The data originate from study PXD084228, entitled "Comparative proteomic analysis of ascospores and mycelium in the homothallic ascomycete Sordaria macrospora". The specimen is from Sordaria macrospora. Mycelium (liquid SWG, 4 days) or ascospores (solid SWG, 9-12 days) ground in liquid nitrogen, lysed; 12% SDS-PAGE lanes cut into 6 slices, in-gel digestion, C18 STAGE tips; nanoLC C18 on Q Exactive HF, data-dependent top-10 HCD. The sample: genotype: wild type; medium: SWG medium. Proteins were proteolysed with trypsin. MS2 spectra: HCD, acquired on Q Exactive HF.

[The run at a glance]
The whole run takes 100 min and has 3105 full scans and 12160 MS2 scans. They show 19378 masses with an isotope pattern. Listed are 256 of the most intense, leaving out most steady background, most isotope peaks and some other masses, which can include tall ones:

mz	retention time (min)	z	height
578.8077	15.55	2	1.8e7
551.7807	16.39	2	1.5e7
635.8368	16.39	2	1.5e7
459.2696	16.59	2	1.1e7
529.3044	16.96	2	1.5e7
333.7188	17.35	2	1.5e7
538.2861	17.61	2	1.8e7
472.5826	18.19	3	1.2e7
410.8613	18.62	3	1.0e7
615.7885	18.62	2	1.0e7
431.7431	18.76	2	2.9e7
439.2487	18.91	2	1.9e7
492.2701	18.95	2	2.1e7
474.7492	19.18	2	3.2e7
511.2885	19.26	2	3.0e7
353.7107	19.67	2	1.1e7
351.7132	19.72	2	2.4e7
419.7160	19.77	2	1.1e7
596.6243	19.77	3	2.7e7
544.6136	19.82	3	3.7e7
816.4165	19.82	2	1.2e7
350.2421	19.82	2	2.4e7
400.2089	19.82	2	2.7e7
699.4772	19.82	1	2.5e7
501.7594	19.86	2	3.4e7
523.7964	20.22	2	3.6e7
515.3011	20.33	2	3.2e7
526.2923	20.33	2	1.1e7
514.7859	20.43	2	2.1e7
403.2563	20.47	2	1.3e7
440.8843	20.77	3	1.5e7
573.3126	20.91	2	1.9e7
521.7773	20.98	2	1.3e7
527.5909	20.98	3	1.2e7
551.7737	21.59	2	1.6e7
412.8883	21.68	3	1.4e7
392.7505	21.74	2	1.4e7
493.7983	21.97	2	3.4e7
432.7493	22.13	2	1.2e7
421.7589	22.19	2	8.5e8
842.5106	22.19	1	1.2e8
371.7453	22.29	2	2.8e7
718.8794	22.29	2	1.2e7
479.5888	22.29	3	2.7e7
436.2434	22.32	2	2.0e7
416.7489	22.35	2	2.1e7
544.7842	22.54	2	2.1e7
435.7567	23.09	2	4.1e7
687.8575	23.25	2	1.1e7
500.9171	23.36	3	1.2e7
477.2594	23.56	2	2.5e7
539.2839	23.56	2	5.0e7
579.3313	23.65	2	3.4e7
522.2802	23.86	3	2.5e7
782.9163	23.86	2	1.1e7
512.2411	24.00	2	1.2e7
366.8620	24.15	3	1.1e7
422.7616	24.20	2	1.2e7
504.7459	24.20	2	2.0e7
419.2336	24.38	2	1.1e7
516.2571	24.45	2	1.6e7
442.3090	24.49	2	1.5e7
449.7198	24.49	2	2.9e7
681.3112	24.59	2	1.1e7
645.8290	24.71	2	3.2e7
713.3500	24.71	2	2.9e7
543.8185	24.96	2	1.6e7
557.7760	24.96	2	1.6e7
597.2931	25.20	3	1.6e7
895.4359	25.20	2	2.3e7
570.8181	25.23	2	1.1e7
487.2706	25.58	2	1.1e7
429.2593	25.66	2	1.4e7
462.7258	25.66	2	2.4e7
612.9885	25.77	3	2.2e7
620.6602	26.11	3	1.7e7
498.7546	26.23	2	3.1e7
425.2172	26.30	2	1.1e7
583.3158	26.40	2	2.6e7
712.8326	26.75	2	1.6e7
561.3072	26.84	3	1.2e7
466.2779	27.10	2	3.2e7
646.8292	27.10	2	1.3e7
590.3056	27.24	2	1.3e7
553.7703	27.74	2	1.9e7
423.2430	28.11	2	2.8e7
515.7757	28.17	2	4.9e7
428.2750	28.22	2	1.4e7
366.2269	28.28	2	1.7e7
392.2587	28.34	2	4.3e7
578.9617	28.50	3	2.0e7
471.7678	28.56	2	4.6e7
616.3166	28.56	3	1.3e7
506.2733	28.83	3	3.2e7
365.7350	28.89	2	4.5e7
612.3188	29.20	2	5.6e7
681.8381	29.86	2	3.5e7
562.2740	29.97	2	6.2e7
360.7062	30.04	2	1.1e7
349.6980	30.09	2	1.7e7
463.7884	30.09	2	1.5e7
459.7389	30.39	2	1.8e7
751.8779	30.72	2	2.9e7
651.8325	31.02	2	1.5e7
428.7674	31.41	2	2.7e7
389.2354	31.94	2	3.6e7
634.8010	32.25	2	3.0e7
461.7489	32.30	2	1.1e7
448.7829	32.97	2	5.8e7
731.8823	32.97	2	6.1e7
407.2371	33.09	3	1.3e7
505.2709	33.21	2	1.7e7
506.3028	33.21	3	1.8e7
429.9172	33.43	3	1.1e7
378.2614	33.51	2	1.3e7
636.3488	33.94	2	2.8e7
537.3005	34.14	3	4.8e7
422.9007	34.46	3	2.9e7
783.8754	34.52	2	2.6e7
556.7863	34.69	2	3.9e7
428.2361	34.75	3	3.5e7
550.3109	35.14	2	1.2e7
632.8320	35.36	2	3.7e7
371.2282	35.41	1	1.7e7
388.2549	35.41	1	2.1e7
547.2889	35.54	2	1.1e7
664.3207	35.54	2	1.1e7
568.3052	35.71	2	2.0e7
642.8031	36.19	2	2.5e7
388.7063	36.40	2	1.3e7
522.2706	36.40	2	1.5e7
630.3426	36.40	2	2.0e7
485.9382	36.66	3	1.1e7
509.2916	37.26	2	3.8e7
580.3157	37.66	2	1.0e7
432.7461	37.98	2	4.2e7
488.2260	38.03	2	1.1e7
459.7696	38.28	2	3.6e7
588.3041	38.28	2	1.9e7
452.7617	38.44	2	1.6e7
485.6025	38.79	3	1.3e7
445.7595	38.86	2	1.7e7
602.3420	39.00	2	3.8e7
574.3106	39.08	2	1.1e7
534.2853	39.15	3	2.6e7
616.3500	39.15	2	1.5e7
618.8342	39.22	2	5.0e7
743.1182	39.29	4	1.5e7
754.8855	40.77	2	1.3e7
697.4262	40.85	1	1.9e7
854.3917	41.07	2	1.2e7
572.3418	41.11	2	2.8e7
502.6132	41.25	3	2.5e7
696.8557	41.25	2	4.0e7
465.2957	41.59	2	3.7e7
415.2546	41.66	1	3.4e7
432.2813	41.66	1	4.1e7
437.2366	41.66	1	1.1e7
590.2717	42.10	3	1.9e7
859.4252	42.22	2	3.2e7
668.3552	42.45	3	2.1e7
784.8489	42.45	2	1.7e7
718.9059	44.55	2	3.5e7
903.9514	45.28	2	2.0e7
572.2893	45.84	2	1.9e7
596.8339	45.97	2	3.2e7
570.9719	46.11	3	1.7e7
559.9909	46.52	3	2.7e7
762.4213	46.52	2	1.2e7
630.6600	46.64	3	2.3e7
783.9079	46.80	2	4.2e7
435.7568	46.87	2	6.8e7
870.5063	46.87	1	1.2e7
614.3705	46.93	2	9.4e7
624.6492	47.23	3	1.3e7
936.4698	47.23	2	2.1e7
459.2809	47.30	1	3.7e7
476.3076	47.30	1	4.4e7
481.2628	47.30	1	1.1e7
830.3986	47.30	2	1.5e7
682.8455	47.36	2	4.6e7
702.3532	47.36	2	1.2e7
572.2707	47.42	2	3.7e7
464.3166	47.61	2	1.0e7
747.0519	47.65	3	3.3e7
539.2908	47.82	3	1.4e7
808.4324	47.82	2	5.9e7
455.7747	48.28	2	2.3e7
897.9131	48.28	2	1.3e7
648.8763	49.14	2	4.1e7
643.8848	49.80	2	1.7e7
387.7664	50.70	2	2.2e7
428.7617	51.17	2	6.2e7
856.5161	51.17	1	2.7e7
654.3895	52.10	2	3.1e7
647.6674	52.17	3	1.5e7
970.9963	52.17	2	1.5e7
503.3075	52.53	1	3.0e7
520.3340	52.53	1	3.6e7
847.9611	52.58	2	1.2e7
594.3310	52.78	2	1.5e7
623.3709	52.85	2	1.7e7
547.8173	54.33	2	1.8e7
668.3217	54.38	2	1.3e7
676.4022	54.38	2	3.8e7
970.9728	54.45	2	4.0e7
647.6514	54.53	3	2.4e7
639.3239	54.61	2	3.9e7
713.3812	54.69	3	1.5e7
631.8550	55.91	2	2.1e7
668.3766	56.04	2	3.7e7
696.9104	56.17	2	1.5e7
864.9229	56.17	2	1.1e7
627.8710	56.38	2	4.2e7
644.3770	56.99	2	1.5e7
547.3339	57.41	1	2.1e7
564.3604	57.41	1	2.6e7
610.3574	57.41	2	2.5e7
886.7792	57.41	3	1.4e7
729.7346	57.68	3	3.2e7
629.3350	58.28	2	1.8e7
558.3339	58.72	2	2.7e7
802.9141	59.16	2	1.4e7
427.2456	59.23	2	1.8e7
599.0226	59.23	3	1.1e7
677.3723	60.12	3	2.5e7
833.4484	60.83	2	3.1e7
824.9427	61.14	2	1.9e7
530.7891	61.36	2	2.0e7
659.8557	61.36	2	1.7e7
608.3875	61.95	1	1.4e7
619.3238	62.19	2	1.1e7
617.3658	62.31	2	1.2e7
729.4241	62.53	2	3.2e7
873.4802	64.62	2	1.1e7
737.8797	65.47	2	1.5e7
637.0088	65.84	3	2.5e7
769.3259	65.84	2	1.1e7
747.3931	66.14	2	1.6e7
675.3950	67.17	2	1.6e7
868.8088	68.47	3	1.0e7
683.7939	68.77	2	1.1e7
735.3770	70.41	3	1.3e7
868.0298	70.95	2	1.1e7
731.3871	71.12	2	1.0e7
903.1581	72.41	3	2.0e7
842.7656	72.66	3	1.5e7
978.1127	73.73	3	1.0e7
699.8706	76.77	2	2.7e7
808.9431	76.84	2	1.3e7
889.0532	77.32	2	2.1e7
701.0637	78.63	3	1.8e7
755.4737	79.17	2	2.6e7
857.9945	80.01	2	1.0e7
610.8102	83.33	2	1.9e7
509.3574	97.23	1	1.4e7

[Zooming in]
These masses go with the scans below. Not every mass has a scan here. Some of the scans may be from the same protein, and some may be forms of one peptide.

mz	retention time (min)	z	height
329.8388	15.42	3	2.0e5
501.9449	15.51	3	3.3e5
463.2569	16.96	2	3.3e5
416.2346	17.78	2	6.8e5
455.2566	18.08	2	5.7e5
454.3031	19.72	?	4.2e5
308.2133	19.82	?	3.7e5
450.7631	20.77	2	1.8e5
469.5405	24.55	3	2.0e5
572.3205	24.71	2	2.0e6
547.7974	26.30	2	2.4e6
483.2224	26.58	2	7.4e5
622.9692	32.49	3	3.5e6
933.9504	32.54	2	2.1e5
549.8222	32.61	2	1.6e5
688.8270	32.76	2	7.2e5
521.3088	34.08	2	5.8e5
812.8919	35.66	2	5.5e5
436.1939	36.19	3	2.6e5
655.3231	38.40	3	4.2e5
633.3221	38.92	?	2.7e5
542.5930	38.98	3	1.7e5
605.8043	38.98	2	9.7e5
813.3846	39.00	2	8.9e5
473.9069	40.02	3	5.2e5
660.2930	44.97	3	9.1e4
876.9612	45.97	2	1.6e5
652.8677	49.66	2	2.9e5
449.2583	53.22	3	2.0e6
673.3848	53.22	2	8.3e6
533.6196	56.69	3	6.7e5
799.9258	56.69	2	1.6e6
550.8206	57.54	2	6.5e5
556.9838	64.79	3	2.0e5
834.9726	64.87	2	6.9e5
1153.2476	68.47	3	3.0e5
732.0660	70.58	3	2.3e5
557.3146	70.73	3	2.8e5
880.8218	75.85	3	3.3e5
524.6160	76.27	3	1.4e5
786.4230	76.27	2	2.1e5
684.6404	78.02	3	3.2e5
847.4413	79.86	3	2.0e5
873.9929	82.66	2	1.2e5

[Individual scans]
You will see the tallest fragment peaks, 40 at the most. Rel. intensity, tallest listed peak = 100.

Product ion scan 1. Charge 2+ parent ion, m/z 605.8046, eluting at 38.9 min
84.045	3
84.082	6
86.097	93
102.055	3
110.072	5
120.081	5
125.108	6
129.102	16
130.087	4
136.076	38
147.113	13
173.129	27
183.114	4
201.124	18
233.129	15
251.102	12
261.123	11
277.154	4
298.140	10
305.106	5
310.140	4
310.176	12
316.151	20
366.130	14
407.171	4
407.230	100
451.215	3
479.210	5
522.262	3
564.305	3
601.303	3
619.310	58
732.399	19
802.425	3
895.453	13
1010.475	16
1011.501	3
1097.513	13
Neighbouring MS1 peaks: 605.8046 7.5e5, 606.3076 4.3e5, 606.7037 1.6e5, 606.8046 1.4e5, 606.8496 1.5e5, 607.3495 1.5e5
Explained peaks: y1 (147.113); y2 (310.176); y3 (407.230); y4 (522.262); y5 (619.310); y6 (732.399); y7 (895.453); y8 (1010.475); y9 (1097.513); b2 (201.124); b3 (316.151); b4 (479.210); y1-18 (129.102); y1-17 (130.087); y5-18 (601.303); b2-18 (183.114); b3-18 (298.140); a2 (173.129); internal-PY-28 (233.129); internal-PY (261.123); internal-YL (277.154); internal-PDP (310.140); internal-SDY (366.130); imm(K-17) (84.082); imm(L/I) (86.097); imm(Y) (136.076)
Possible peptides:
1. LSDYLPDPYK - 99%

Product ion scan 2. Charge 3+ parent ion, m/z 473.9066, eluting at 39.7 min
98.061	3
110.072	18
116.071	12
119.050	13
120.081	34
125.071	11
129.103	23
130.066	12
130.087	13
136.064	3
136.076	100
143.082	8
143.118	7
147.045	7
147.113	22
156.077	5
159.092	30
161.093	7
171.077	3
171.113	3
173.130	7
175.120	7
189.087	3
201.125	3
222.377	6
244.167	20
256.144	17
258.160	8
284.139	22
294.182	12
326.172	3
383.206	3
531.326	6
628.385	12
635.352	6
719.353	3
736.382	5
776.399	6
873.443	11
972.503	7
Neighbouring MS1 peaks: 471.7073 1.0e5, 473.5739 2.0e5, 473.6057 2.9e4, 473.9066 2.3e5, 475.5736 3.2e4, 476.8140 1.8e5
Explained peaks: y1 (147.113); y2 (294.182); y5 (736.382); y6 (873.443); y7 (972.503); y1-18 (129.103); y1-17 (130.087); y5-17 (719.353); internal-PW-28 (256.144); internal-PW (284.139); internal-PWV (383.206); imm(H) (110.072); imm(F) (120.081); imm(Y) (136.076); imm(W) (159.092)
Possible peptides:
1. YPWVHQQWFK via the M+1 peak - 99%

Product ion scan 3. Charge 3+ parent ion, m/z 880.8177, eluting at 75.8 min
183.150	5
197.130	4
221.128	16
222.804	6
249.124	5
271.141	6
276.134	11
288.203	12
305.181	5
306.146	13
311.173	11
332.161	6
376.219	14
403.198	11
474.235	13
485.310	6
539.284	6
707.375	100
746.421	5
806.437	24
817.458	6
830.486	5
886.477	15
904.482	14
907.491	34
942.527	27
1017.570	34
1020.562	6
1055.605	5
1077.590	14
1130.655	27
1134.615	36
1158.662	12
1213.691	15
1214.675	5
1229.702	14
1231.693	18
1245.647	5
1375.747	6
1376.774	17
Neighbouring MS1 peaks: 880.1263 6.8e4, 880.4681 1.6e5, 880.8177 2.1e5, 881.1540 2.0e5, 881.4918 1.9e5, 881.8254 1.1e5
Explained peaks: y3 (305.181); y4 (376.219); y5 (539.284); y7 (707.375); y8 (806.437); y9 (907.491); y10 (1020.562); y11 (1077.590); y12 (1134.615); b5 (485.310); b7 (746.421); b8 (817.458); b9 (904.482); b10 (1017.570); b11 (1130.655); b12 (1231.693); y13-17 (1245.647); b9-18 (886.477); b12-18 (1213.691); b12-17 (1214.675); internal-VP (197.130); internal-TF-28 (221.128); internal-TF (249.124); internal-FQ (276.134); internal-FAS (306.146); internal-PAY (332.161); internal-PAYA (403.198); internal-PAYAA (474.235)
Possible peptides:
1. KGSVINFASLLTFQGGLTVPAYAASK - 99%

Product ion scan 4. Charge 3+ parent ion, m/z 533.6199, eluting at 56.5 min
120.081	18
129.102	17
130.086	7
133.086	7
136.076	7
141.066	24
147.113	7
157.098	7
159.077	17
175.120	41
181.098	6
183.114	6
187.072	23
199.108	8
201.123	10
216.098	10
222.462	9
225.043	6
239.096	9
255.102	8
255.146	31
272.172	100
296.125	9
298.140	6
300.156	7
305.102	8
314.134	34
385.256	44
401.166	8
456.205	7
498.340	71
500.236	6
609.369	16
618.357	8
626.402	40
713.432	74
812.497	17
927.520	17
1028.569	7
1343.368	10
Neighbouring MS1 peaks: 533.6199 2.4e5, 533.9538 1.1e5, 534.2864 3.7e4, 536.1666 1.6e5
Explained peaks: y1 (175.120); y2 (272.172); y3 (385.256); y4 (498.340); y5 (626.402); y6 (713.432); y7 (812.497); y8 (927.520); y9 (1028.569); b2 (187.072); b3 (300.156); y2-17 (255.146); y5-17 (609.369); b5-18 (456.205); a2 (159.077); internal-PT-18 (181.098); internal-LS-18 (183.114); internal-PT (199.108); internal-LS (201.123); internal-SQ (216.098); internal-PTD-18 (296.125); internal-PTD (314.134); internal-SPTD (401.166); internal-PTDVS (500.236)
Possible peptides:
1. ADLSSPTDVSQLIPR - 99%

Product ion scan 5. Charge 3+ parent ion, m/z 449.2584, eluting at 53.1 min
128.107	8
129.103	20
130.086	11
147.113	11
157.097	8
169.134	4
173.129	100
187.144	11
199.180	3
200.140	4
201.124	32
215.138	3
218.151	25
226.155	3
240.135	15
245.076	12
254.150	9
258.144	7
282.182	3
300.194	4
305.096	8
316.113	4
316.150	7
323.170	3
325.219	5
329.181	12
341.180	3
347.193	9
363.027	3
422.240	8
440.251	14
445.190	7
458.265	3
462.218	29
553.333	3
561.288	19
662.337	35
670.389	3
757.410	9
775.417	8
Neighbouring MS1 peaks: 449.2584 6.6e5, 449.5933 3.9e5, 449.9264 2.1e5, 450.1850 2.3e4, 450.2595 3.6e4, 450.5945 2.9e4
Explained peaks: y1 (147.113); y2 (218.151); y3 (347.193); y4 (462.218); y5 (561.288); y6 (662.337); y7 (775.417); b2 (201.124); b3 (300.194); b5 (458.265); y1-18 (129.103); y1-17 (130.086); y2-18 (200.140); y3-18 (329.181); y4-17 (445.190); y7-18 (757.410); b3-18 (282.182); b5-18 (440.251); b6-18 (553.333); a2 (173.129); internal-VG (157.097); internal-TI-28 (187.144); internal-TI (215.138); internal-VGT-18 (240.135); internal-DE (245.076); internal-VGT (258.144); internal-DEA (316.113); internal-TVD (316.150)
Possible peptides:
1. SLVGTILTVDEAK - 99%

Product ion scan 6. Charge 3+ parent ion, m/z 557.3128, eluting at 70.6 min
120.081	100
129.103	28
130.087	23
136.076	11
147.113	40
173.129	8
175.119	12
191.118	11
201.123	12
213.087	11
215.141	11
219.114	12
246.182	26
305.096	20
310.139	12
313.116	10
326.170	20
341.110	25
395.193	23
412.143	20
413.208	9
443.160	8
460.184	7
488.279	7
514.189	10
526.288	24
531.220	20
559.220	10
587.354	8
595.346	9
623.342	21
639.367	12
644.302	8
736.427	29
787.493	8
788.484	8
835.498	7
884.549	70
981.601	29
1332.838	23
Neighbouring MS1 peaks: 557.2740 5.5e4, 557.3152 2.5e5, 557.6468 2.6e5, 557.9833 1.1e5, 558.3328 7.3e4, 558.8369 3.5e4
Explained peaks: y1 (147.113); y2 (246.182); y7 (787.493); y8 (884.549); y9 (981.601); b2 (219.114); y1-18 (129.103); y1-17 (130.087); b6-17 (559.220); a2 (191.118); internal-LS-28 (173.129); internal-LS (201.123); internal-PD (213.087); internal-PPD (310.139); internal-PDL (326.170); internal-PDLS (413.208); internal-PDLSL (526.288); internal-PPDLSL (623.342); imm(F) (120.081)
Possible peptides:
1. FANN(+0.98)GALPPDLSLIVK - 75%
2. FAN(+0.98)NGALPPDLSLIVK - 15%

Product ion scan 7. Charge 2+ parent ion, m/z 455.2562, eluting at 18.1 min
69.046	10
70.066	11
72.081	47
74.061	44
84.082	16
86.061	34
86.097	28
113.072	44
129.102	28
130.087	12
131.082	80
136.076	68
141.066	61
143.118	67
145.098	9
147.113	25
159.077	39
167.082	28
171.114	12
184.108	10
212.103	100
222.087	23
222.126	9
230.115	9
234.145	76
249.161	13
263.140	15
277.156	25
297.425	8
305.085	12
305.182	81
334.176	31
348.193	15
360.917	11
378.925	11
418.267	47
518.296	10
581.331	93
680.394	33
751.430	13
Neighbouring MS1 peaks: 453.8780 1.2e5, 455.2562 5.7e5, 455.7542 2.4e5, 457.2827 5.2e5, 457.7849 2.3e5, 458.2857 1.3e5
Explained peaks: y1 (147.113); y2 (234.145); y3 (305.182); y4 (418.267); y5 (581.331); y6 (680.394); y7 (751.430); b2 (159.077); b3 (230.115); y1-18 (129.102); y1-17 (130.087); b2-18 (141.066); b3-18 (212.103); a2 (131.082); internal-AV-28 (143.118); internal-AV (171.114); internal-YL-28 (249.161); internal-VY (263.140); internal-YL (277.156); internal-AVY (334.176); internal-YLA (348.193); imm(V) (72.081); imm(T) (74.061); imm(K-17) (84.082); imm(L/I) (86.097); imm(Y) (136.076)
Possible peptides:
1. GTAVYLASK - 99%

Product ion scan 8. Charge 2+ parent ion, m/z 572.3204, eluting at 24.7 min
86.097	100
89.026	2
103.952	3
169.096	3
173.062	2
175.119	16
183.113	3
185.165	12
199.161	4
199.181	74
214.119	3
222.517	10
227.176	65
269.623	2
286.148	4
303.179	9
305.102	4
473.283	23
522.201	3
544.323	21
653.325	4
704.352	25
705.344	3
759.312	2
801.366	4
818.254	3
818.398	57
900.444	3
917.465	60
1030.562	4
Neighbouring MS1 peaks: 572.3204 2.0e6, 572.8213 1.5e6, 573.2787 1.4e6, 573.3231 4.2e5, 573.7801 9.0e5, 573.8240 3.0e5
Explained peaks: y1 (175.119); y2 (303.179); y4 (473.283); y5 (544.323); y6 (704.352); y7 (818.398); y8 (917.465); y9 (1030.562); b2 (227.176); y2-17 (286.148); y7-17 (801.366); y8-17 (900.444); a2 (199.181); internal-VN (214.119); imm(L/I) (86.097)
Possible peptides:
1. ILVNC(+57.02)AGIQR - 99%

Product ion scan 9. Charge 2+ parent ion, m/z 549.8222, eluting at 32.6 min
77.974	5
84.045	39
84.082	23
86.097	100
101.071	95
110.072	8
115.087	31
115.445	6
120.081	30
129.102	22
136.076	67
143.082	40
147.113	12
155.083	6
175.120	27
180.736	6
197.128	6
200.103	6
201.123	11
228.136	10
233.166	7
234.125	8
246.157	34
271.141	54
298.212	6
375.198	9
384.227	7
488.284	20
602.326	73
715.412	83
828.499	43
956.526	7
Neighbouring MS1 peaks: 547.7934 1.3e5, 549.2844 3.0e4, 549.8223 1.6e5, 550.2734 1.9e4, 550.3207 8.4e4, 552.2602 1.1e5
Explained peaks: y1 (175.120); y2 (246.157); y3 (375.198); y4 (488.284); y5 (602.326); y6 (715.412); y7 (828.499); b2 (143.082); b3 (271.141); b4 (384.227); a2 (115.087); internal-AQ (200.103); internal-LN (228.136); imm(E-18) (84.045); imm(L/I) (86.097); imm(Q) (101.071)
Possible peptides:
1. AAQLLNLEAR - 90%

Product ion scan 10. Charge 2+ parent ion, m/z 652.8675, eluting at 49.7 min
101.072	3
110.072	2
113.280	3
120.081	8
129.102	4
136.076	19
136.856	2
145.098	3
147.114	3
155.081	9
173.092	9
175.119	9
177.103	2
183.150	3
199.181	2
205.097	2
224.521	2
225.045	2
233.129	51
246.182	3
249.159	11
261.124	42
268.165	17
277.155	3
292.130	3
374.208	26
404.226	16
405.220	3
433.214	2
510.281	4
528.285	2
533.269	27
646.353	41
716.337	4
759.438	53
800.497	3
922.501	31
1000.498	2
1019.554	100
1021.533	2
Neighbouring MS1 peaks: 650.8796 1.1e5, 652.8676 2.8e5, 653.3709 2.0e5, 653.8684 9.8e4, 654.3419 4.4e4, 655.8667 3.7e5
Explained peaks: y1 (175.119); y4 (404.226); y5 (533.269); y6 (646.353); y7 (759.438); y8 (922.501); y9 (1019.554); y9^2+ (510.281); b2 (173.092); b2-18 (155.081); b3-18 (268.165); b5-18 (528.285); a2 (145.098); internal-PY-28 (233.129); internal-YL-28 (249.159); internal-PY (261.124); internal-YL (277.155); internal-IPY (374.208); imm(Y) (136.076)
Possible peptides:
1. ATIPYLIESAAR - 99%

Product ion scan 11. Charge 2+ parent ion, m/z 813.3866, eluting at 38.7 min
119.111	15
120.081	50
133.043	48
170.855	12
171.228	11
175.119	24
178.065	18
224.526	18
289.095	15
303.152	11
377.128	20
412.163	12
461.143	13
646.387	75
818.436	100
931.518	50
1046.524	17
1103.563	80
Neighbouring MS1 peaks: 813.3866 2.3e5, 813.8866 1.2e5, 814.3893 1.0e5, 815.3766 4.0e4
Explained peaks: y1 (175.119); y6 (646.387); y8 (818.436); y9 (931.518); y11 (1103.563); b3-18 (377.128); internal-C(+57.02)Q (289.095); internal-C(+57.02)QGD (461.143); imm(F) (120.081); imm(C(cam)) (133.043)
Possible peptides:
1. FSC(+57.02)QGDIGN(+0.98)GSITLR - 90%

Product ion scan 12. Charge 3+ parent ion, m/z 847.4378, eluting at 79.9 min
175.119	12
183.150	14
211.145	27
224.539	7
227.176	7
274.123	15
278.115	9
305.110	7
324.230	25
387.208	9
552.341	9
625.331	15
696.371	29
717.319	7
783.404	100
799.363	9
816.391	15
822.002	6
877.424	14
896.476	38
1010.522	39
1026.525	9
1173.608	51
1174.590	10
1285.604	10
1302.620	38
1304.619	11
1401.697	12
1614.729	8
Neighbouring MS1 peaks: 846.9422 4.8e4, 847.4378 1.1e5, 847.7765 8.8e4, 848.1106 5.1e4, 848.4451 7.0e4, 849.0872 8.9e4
Explained peaks: y1 (175.119); y5 (625.331); y6 (696.371); y7 (783.404); y8 (896.476); y9 (1010.522); y10 (1173.608); y11 (1302.620); y12 (1401.697); b2 (274.123); b3 (387.208); b6 (717.319); b7 (816.391); b9 (1026.525); y11-17 (1285.604); b7-17 (799.363); internal-PL-28 (183.150); internal-PL (211.145); internal-LL (227.176); internal-YN (278.115); internal-PLL (324.230); internal-PLLVE (552.341)
Possible peptides:
1. IC(+57.02)LSNEVPLLVEYNISASSYLR - 90%

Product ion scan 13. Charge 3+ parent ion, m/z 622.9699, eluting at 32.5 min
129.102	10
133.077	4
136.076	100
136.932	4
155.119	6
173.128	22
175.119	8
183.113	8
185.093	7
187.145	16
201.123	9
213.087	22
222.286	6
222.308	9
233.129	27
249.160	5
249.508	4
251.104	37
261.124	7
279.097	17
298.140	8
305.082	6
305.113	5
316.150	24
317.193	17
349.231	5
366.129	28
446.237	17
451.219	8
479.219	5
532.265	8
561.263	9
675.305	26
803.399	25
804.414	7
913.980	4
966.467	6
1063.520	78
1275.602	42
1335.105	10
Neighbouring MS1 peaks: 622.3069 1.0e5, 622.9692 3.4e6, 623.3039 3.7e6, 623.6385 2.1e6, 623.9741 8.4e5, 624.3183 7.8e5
Compared with scan 1, the neutral mass is about 656.29 Da heavier. Recurring here: that scan's b2, b3 and b4. Moved by the same mass: that scan's y1 to 803.399 (y7 here), y2 to 966.467 (y8 here), y3 to 1063.520 (y9 here), y5 to 1275.602 (y11 here).
Explained peaks: y1 (175.119); y3 (317.193); y4 (446.237); y5 (561.263); y6 (675.305); y7 (803.399); y8 (966.467); y9 (1063.520); y9^2+ (532.265); y11 (1275.602); b2 (201.123); b3 (316.150); b4 (479.219); b2-18 (183.113); b3-18 (298.140); a2 (173.128); a4 (451.219); internal-PD-28 (185.093); internal-PD (213.087); internal-PY-28 (233.129); internal-DY-28 (251.104); internal-PY (261.124); internal-DY (279.097); internal-SDY (366.129); imm(Y) (136.076)
Possible peptides:
1. LSDYLPDPYKNDEAAR - 99%

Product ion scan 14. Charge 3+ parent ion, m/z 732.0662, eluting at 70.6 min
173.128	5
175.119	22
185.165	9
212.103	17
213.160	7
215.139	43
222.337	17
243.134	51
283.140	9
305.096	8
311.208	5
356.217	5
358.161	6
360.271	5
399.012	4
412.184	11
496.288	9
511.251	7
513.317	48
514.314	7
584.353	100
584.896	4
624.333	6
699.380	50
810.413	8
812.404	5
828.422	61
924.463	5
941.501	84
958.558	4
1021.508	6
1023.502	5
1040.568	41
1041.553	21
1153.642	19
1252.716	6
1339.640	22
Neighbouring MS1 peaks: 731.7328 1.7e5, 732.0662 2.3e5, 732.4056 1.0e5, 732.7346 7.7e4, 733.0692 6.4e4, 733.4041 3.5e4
Explained peaks: y1 (175.119); y5 (513.317); y6 (584.353); y7 (699.380); y8 (828.422); y9 (941.501); y10 (1040.568); y11 (1153.642); y12 (1252.716); b2 (243.134); b3 (356.217); b8 (812.404); y5-17 (496.288); y8-18 (810.413); y9-17 (924.463); b10-17 (1023.502); a2 (215.139); internal-VL-28 (185.165); internal-PN (212.103); internal-VL (213.160); internal-PNA (283.140); internal-LED (358.161); internal-PNAE (412.184); internal-PNAEV (511.251); internal-PNAEVL (624.333)
Possible peptides:
1. LELSSPNAEVLVLEDAPAGIR via the M+1 peak - 98%

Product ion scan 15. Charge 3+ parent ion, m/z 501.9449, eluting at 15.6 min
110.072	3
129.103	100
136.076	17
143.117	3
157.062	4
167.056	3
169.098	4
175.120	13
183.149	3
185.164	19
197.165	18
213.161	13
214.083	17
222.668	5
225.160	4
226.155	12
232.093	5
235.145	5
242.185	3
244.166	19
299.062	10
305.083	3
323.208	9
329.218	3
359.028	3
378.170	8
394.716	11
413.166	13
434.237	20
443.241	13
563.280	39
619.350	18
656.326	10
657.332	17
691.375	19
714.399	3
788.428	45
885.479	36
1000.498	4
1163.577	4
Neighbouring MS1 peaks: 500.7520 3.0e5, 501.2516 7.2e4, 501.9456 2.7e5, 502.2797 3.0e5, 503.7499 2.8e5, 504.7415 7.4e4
Explained peaks: y1 (175.120); y4 (434.237); y5 (563.280); y6 (691.375); y7 (788.428); y7^2+ (394.716); y8 (885.479); y8^2+ (443.241); y9 (1000.498); y10 (1163.577); b2 (242.185); b5 (619.350); b2-17 (225.160); internal-IV-28 (185.164); internal-IV (213.161); internal-PK (226.155); internal-PPK (323.208); imm(Y) (136.076)
Possible peptides:
1. KIVYDPPKESATR - 99%

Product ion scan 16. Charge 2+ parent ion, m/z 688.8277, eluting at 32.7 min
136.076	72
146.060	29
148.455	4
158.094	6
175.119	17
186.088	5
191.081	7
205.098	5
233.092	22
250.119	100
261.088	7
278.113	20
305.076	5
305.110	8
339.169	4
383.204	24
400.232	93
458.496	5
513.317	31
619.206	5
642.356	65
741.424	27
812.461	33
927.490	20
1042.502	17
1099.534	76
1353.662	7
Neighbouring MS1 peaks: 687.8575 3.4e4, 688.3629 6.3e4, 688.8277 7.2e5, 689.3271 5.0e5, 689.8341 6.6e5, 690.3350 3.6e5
Explained peaks: y1 (175.119); y4 (400.232); y5 (513.317); y6 (642.356); y7 (741.424); y8 (812.461); y9 (927.490); y10 (1042.502); y11 (1099.534); b2 (278.113); y1-17 (158.094); y4-17 (383.204); b2-17 (261.088); b6-17 (619.206); a2 (250.119); imm(Y) (136.076)
Possible peptides:
1. NYGDDAVEIPGAR - 99%

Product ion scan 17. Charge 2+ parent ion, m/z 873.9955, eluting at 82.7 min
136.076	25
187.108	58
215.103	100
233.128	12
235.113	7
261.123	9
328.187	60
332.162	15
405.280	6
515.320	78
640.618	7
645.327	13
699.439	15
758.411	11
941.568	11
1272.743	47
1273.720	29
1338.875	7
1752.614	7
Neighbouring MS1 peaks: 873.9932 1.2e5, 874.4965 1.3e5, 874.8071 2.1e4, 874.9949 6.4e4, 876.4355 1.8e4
Explained peaks: y5 (515.320); y7 (699.439); y9 (941.568); b2 (215.103); b3 (328.187); a2 (187.108); internal-PY-28 (233.128); internal-PY (261.123); internal-PYA (332.162); internal-PYALEA (645.327); imm(Y) (136.076)
Possible peptides:
1. DVLFPYALEALPGTLK - 90%

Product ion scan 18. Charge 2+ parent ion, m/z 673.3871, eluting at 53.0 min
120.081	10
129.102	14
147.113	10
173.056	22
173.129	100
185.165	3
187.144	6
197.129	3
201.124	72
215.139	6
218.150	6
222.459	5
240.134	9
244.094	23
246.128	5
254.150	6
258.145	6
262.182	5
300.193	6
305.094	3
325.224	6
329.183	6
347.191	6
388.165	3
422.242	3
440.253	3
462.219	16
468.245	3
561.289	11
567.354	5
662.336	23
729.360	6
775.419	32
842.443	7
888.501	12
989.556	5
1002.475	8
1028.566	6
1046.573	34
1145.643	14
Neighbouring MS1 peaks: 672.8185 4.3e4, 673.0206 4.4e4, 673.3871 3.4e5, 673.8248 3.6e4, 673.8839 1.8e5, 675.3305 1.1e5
Same neutral mass as scan 5, in a different charge state and at about the same time. The peaks in common include scan 5's b3, y1, y2, y3, y4, y5, y6 and y7.
Explained peaks: y1 (147.113); y2 (218.150); y3 (347.191); y4 (462.219); y5 (561.289); y6 (662.336); y7 (775.419); y8 (888.501); y9 (989.556); y10 (1046.573); y11 (1145.643); b2 (201.124); b3 (300.193); y1-18 (129.102); y3-18 (329.183); y10-18 (1028.566); b5-18 (440.253); a2 (173.129); internal-TI-28 (187.144); internal-TI-18 (197.129); internal-TI (215.139); internal-VGT-18 (240.134); internal-VGT (258.145)
Possible peptides:
1. SLVGTILTVDEAK - 99%

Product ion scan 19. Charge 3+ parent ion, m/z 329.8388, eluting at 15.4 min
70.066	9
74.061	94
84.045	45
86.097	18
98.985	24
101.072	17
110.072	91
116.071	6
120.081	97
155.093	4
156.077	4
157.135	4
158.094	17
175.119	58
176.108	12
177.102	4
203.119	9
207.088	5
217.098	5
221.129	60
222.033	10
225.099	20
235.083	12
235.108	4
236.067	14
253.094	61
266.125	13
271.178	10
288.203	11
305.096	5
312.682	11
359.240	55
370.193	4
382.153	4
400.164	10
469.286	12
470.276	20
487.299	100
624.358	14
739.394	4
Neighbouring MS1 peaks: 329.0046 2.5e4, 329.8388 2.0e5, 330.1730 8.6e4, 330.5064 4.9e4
Explained peaks: y1 (175.119); y2 (288.203); y3 (359.240); y4 (487.299); y5 (624.358); y5^2+ (312.682); y6^2+ (370.193); y1-17 (158.094); y2-17 (271.178); y4-18 (469.286); y4-17 (470.276); a1 (74.061); a2 (221.129); internal-DH-28 (225.099); internal-DH (253.094); internal-HQ (266.125); internal-FDH (400.164); imm(Q-17) (84.045); imm(L/I) (86.097); imm(Q) (101.072); imm(H) (110.072); imm(F) (120.081)
Possible peptides:
1. TFDHQALR - 99%

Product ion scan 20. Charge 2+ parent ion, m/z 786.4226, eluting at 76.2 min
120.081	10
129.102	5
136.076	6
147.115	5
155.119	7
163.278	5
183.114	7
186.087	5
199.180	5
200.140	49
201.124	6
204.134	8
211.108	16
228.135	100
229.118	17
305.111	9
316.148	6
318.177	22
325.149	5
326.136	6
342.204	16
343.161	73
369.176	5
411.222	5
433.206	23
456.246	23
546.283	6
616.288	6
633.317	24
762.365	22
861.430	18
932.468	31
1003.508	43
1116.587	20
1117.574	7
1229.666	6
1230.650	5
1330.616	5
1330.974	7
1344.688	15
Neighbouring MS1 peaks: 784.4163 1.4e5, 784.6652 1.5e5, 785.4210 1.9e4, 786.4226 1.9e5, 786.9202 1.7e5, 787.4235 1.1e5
Explained peaks: y1 (147.115); y2 (204.134); y3 (318.177); y4 (433.206); y5 (546.283); y6 (633.317); y7 (762.365); y8 (861.430); y9 (932.468); y10 (1003.508); y11 (1116.587); y12 (1229.666); y13 (1344.688); b2 (228.135); b3 (343.161); b4 (456.246); y1-18 (129.102); y6-17 (616.288); b2-17 (211.108); b3-18 (325.149); b3-17 (326.136); a2 (200.140); internal-SL-18 (183.114); internal-SL (201.124); internal-LD (229.118); internal-VES (316.148); internal-LDL (342.204)
Possible peptides:
1. NLDLLAAVESLDNGK - 99%

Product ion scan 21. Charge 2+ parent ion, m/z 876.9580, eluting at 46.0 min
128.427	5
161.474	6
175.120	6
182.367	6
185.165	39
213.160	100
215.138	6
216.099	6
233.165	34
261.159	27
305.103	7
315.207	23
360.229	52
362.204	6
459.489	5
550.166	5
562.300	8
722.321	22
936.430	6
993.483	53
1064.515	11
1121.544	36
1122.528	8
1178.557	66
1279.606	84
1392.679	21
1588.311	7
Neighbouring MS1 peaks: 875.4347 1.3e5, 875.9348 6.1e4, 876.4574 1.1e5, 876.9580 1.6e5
Explained peaks: y1 (175.120); y5 (562.300); y6 (722.321); y9 (993.483); y10 (1064.515); y11 (1121.544); y12 (1178.557); y13 (1279.606); y14 (1392.679); b2 (213.160); b3 (360.229); a2 (185.165); internal-IT (215.138); internal-TGG (216.099); internal-LF-28 (233.165); internal-LF (261.159)
Possible peptides:
1. VLFITGGAGTIC(+57.02)SAQTR via the M+1 peak - 99%

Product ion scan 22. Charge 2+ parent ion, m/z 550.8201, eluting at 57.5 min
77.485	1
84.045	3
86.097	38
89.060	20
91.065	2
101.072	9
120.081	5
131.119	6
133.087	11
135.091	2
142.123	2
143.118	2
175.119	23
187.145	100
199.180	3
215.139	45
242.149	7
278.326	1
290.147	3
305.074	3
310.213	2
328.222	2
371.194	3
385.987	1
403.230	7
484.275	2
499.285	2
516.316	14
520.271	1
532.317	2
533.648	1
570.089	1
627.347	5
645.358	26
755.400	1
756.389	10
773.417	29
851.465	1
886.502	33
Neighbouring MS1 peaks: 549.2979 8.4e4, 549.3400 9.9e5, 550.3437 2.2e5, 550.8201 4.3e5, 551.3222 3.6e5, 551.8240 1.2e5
Explained peaks: y1 (175.119); y2 (290.147); y3 (403.230); y4 (516.316); y5 (645.358); y6 (773.417); y7 (886.502); b2 (215.139); b3 (328.222); y4-17 (499.285); y5-18 (627.347); y6-18 (755.400); y6-17 (756.389); b3-18 (310.213); a2 (187.145); internal-LQ (242.149); internal-LQE (371.194); internal-LLQE (484.275); imm(E-18) (84.045); imm(L/I) (86.097); imm(Q) (101.072)
Possible peptides:
1. TLLQELIDR - 99%

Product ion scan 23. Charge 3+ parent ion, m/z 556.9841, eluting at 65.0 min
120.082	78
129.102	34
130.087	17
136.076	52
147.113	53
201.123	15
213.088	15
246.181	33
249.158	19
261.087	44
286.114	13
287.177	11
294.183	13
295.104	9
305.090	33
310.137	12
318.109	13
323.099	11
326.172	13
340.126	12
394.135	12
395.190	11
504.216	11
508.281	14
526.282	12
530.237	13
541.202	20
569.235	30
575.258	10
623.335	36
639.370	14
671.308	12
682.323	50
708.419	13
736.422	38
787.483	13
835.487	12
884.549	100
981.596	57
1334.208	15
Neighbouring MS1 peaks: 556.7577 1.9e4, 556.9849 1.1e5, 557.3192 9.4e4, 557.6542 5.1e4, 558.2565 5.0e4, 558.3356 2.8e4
Explained peaks: y1 (147.113); y2 (246.181); y7 (787.483); y8 (884.549); y9 (981.596); b5 (504.216); b6 (575.258); y1-18 (129.102); y1-17 (130.087); b7-17 (671.308); internal-NNG (286.114); internal-PPD (310.137); internal-PDL (326.172); internal-PPDLSL (623.335); internal-PDLSLI (639.370); imm(F) (120.082)
Possible peptides:
1. FANNGALPPDLSLIVK - 90%

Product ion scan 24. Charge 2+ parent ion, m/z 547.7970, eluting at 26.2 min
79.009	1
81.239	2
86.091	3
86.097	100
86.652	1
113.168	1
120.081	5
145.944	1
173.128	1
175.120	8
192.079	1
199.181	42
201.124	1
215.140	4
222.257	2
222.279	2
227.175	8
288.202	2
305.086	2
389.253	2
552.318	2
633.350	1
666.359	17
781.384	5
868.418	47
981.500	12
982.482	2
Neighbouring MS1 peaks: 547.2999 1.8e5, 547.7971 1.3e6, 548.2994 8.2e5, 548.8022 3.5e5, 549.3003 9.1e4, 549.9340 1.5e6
Explained peaks: y1 (175.120); y2 (288.202); y3 (389.253); y4 (552.318); y5 (666.359); y6 (781.384); y7 (868.418); y8 (981.500); b2 (227.175); a2 (199.181); internal-LS-28 (173.128); internal-LS (201.124); internal-TI (215.140); imm(L/I) (86.097)
Possible peptides:
1. ILSDNYTIR - 99%

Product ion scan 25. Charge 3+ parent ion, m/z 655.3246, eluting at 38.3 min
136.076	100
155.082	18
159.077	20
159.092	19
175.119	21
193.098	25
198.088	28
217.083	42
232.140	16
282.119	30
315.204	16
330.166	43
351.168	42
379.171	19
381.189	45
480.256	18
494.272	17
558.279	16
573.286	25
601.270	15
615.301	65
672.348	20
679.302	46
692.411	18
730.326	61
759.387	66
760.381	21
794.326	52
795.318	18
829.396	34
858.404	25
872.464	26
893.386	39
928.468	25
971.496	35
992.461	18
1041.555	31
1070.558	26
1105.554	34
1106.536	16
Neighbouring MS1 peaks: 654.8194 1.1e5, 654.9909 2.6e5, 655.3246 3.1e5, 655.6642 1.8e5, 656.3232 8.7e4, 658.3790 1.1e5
Explained peaks: y1 (175.119); y2 (232.140); y3 (379.171); y6 (679.302); y7 (794.326); y8 (893.386); y9 (992.461); y10 (1105.554); b2 (159.077); b9 (858.404); b10 (971.496); b11 (1070.558); y5-64 (558.279); y6-64 (615.301); y7-64 (730.326); y8-64 (829.396); y9-64 (928.468); b3-18 (198.088); internal-SGH (282.119); internal-VSGH (381.189); imm(Y) (136.076); imm(W) (159.092)
Possible peptides:
1. ASGYVSGHVLVVDGGWM(+15.99)GR via the M+1 peak - 99%

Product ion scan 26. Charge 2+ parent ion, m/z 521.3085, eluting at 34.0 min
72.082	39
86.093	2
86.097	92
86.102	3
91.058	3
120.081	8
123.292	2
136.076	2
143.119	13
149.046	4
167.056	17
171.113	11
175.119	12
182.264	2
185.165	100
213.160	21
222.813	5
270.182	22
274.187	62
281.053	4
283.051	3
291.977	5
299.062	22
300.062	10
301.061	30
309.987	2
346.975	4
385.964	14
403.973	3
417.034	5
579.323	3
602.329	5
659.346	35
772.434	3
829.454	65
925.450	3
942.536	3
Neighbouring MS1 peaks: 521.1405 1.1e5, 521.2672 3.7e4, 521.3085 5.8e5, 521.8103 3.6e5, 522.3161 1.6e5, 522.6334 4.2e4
Explained peaks: y1 (175.119); y2 (274.187); y5 (602.329); y6 (659.346); y7 (772.434); y8 (829.454); y9 (942.536); b2 (213.160); b3 (270.182); a2 (185.165); internal-IG-28 (143.119); internal-IG (171.113); imm(V) (72.082); imm(L/I) (86.097)
Possible peptides:
1. VIGIGNVDVR - 99%

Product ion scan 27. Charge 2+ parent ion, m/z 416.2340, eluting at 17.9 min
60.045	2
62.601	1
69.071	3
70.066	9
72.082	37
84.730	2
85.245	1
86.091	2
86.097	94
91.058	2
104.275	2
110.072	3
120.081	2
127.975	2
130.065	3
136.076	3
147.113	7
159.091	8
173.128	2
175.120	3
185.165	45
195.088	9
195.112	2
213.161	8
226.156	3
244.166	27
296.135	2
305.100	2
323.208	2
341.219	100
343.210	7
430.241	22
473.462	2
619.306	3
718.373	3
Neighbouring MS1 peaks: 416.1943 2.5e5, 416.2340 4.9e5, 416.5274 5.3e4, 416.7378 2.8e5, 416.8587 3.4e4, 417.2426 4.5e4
Explained peaks: y1 (147.113); y2 (244.166); y3 (341.219); y5 (619.306); y6 (718.373); b2 (213.161); y2-18 (226.156); y3-18 (323.208); a2 (185.165); internal-PP (195.112); imm(P) (70.066); imm(V) (72.082); imm(L/I) (86.097); imm(Y) (136.076)
Possible peptides:
1. IVYDPPK - 95%

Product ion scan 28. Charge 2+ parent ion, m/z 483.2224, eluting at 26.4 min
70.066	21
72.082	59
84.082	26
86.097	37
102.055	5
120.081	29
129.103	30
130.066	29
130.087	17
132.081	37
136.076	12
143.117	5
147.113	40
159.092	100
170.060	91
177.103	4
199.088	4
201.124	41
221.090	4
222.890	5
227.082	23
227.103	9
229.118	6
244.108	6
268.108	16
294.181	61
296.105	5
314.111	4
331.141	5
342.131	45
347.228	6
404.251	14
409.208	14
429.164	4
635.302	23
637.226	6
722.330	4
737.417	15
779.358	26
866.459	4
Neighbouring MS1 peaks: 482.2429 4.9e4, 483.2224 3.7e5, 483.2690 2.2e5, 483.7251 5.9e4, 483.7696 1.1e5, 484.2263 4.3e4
Explained peaks: y1 (147.113); y2 (294.181); y3 (409.208); y5 (635.302); y6 (722.330); y7 (779.358); b2 (244.108); b3 (331.141); y1-18 (129.103); y1-17 (130.087); internal-PED (342.131); internal-SPED (429.164); imm(P) (70.066); imm(K-17) (84.082); imm(E) (102.055); imm(F) (120.081); imm(W) (159.092)
Possible peptides:
1. WGSPEDFK - 99%

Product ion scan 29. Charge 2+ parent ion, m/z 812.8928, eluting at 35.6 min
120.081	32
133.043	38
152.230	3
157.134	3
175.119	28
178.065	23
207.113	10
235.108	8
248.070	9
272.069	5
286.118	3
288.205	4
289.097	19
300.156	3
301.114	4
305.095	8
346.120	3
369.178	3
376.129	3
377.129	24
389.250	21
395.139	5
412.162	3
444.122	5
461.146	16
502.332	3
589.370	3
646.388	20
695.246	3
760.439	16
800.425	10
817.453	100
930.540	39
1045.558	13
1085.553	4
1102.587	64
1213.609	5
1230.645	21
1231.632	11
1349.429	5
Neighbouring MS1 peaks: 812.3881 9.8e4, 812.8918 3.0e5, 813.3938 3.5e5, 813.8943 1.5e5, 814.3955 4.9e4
Relative to scan 11, the neutral mass is about 0.99 Da lighter. Recurring here: scan 11's y1 and y6. Shifted by that mass: that scan's y8 to 817.453, y9 to 930.540, y11 to 1102.587.
Explained peaks: y1 (175.119); y2 (288.205); y3 (389.250); y4 (502.332); y5 (589.370); y6 (646.388); y7 (760.439); y8 (817.453); y9 (930.540); y10 (1045.558); y11 (1102.587); y12 (1230.645); b2 (235.108); b3 (395.139); b6 (695.246); y8-17 (800.425); y11-17 (1085.553); y12-17 (1213.609); b3-18 (377.129); a2 (207.113); internal-SC(+57.02) (248.070); internal-C(+57.02)Q (289.097); internal-QGD (301.114); internal-C(+57.02)QG (346.120); internal-SC(+57.02)Q (376.129); internal-C(+57.02)QGD (461.146); imm(F) (120.081); imm(C(cam)) (133.043)
Possible peptides:
1. FSC(+57.02)QGDIGNGSITLR - 99%

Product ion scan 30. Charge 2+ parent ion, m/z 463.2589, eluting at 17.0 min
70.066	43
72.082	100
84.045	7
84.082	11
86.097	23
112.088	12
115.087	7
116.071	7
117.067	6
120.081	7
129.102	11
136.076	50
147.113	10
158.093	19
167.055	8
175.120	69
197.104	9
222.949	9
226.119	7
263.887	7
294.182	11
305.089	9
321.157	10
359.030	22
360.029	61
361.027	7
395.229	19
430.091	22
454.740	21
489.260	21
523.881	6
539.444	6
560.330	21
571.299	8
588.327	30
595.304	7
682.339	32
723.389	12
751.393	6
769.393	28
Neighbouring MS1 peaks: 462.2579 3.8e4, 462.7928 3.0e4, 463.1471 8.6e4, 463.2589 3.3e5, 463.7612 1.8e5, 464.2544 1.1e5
Explained peaks: y1 (175.120); y6 (769.393); b4 (489.260); b5 (588.327); b6 (751.393); y1-17 (158.093); y2-17 (321.157); b2-17 (197.104); b5-17 (571.299); a5 (560.330); prec-17^2+ (454.740); imm(V) (72.082); imm(Q-17) (84.045); imm(R-17) (112.088); imm(F) (120.081); imm(Y) (136.076)
Possible peptides:
1. RGFQVYR - 90%

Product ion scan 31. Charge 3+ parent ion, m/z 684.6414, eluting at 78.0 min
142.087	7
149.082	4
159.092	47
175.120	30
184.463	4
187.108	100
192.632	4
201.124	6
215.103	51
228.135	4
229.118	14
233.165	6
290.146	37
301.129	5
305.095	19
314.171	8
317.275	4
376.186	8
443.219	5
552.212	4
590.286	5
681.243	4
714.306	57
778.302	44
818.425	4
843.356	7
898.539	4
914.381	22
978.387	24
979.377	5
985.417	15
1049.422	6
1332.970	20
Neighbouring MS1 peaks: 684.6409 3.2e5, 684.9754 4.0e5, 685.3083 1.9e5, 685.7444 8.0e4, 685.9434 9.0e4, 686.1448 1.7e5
Explained peaks: y1 (175.120); y2 (290.146); y4 (552.212); y5 (681.243); y6 (778.302); y8 (978.387); y9 (1049.422); b2 (215.103); b3 (314.171); b4 (443.219); b5 (590.286); y6-64 (714.306); y8-64 (914.381); y9-64 (985.417); a2 (187.108); internal-VE-28 (201.124); internal-LN (228.135); internal-VE (229.118); internal-NW (301.129); internal-VEF (376.186); imm(W) (159.092)
Possible peptides:
1. DVVEFLNWAAEPEM(+15.99)DDR - 99%

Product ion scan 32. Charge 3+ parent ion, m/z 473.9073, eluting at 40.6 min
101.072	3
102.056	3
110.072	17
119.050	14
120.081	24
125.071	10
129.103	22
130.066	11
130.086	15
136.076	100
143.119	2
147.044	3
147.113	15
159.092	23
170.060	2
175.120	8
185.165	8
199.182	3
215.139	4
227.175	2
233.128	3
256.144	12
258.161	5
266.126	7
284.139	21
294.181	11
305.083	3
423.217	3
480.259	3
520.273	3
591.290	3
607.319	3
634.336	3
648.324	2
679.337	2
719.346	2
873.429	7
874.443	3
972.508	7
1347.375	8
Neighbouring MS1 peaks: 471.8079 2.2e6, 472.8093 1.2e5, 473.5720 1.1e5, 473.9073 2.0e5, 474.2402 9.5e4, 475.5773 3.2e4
Explained peaks: y1 (147.113); y2 (294.181); y3 (480.259); y6 (873.429); y7 (972.508); y1-18 (129.103); y1-17 (130.086); y4-17 (591.290); y5-17 (719.346); a2 (233.128); internal-PW-28 (256.144); internal-HQ (266.126); internal-PW (284.139); internal-WVH (423.217); internal-PWVHQ (648.324); imm(Q) (101.072); imm(H) (110.072); imm(F) (120.081); imm(Y) (136.076); imm(W) (159.092)
Possible peptides:
1. YPWVHQQWFK via the M+1 peak - 99%

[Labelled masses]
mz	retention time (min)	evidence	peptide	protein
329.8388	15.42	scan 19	TFDHQALR	quinol--cytochrome-c reductase (A0A8S8ZGR1)
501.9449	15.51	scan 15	KIVYDPPKESATR	quinol--cytochrome-c reductase (A0A8S8ZGR1)
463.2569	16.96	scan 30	RGFQVYR	quinol--cytochrome-c reductase (A0A8S8ZGR1)
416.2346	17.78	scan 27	IVYDPPK	quinol--cytochrome-c reductase (A0A8S8ZGR1)
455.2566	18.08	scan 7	GTAVYLASK	Ketoreductase domain-containing protein (A0A8S8ZPS9)
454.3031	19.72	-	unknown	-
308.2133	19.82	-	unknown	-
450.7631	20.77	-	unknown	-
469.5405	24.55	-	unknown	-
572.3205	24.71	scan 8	ILVNC(+57.02)AGIQR	Ketoreductase domain-containing protein (A0A8S8ZPS9)
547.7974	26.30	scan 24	ILSDNYTIR	Ketoreductase domain-containing protein (A0A8S8ZPS9)
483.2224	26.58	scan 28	WGSPEDFK	Ketoreductase domain-containing protein (A0A8S8ZPS9)
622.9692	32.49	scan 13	LSDYLPDPYKNDEAAR	quinol--cytochrome-c reductase (A0A8S8ZGR1)
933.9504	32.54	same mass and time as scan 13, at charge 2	LSDYLPDPYKNDEAAR	quinol--cytochrome-c reductase (A0A8S8ZGR1)
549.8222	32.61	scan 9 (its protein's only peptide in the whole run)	AAQLLNLEAR	VPS37 C-terminal domain-containing protein (A0A8S8ZG77) (rests on one peptide)
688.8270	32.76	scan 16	NYGDDAVEIPGAR	Uncharacterized protein (A0A8S8ZVC2)
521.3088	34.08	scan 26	VIGIGNVDVR	2,4-dienoyl-CoA reductase [(3E)-enoyl-CoA-producing] (A0A8S8ZVY2)
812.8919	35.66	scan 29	FSC(+57.02)QGDIGNGSITLR	DNA sliding clamp PCNA (A0A8S8ZZH9)
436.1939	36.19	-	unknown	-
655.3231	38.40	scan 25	ASGYVSGHVLVVDGGWM(+15.99)GR via the M+1 peak	Ketoreductase domain-containing protein (A0A8S8ZPS9)
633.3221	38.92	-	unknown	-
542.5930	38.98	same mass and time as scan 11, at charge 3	FSC(+57.02)QGDIGN(+0.98)GSITLR	DNA sliding clamp PCNA (A0A8S8ZZH9)
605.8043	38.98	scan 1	LSDYLPDPYK	quinol--cytochrome-c reductase (A0A8S8ZGR1)
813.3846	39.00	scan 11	FSC(+57.02)QGDIGN(+0.98)GSITLR	DNA sliding clamp PCNA (A0A8S8ZZH9)
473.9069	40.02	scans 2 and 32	YPWVHQQWFK via the M+1 peak	quinol--cytochrome-c reductase (A0A8S8ZGR1)
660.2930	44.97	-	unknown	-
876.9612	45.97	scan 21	VLFITGGAGTIC(+57.02)SAQTR via the M+1 peak	2,4-dienoyl-CoA reductase [(3E)-enoyl-CoA-producing] (A0A8S8ZVY2)
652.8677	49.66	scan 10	ATIPYLIESAAR	2,4-dienoyl-CoA reductase [(3E)-enoyl-CoA-producing] (A0A8S8ZVY2)
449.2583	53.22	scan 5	SLVGTILTVDEAK	quinol--cytochrome-c reductase (A0A8S8ZGR1)
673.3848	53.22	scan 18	SLVGTILTVDEAK	quinol--cytochrome-c reductase (A0A8S8ZGR1)
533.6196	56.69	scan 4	ADLSSPTDVSQLIPR	Ketoreductase domain-containing protein (A0A8S8ZPS9)
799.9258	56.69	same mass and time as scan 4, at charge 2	ADLSSPTDVSQLIPR	Ketoreductase domain-containing protein (A0A8S8ZPS9)
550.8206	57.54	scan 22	TLLQELIDR	Uncharacterized protein (A0A8S8ZVC2)
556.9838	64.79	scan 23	FANNGALPPDLSLIVK	quinol--cytochrome-c reductase (A0A8S8ZGR1)
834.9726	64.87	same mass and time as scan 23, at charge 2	FANNGALPPDLSLIVK	quinol--cytochrome-c reductase (A0A8S8ZGR1)
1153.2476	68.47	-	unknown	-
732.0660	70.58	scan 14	LELSSPNAEVLVLEDAPAGIR via the M+1 peak	Uncharacterized protein (A0A8S8ZVC2)
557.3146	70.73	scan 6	FANN(+0.98)GALPPDLSLIVK (uncertain)	quinol--cytochrome-c reductase (A0A8S8ZGR1)
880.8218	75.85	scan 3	KGSVINFASLLTFQGGLTVPAYAASK	Ketoreductase domain-containing protein (A0A8S8ZPS9)
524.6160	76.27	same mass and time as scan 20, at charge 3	NLDLLAAVESLDNGK	Aldehyde dehydrogenase (A0A8S8ZEQ2)
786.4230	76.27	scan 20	NLDLLAAVESLDNGK	Aldehyde dehydrogenase (A0A8S8ZEQ2)
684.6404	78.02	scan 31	DVVEFLNWAAEPEM(+15.99)DDR	quinol--cytochrome-c reductase (A0A8S8ZGR1)
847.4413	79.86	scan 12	IC(+57.02)LSNEVPLLVEYNISASSYLR	DNA sliding clamp PCNA (A0A8S8ZZH9)
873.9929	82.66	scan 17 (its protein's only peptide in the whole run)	DVLFPYALEALPGTLK	UTR4 (rests on one peptide)

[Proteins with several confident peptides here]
- Scans 1, 2, 5, 6, 13, 15, 18, 19, 23, 27, 30, 31 and 32: 10 peptides of quinol--cytochrome-c reductase (SMACR_08476, A0A8S8ZGR1). These scans cover residues 83-107, 123-135, 160-191, 259-275 and 308-320 of its 321 residues.
- Scans 3, 4, 7, 8, 24, 25 and 28: 7 peptides of Ketoreductase domain-containing protein (SMACR_06813, A0A8S8ZPS9). These scans cover residues 72-105, 151-176 and 232-267 of its 267 residues.
- Scans 10, 21 and 26: 3 peptides of 2,4-dienoyl-CoA reductase [(3E)-enoyl-CoA-producing] (SMACR_08571, A0A8S8ZVY2). These scans cover residues 22-38, 73-82 and 141-152 of its 317 residues.
- Scans 11, 12 and 29: 2 peptides of DNA sliding clamp PCNA (SMACR_04881, A0A8S8ZZH9). These scans cover residues 169-183 and 227-248 of its 259 residues.
- Scans 14, 16 and 22: 3 peptides of Uncharacterized protein (SMACR_02799, A0A8S8ZVC2). These scans cover residues 94-115 and 168-188 of its 246 residues.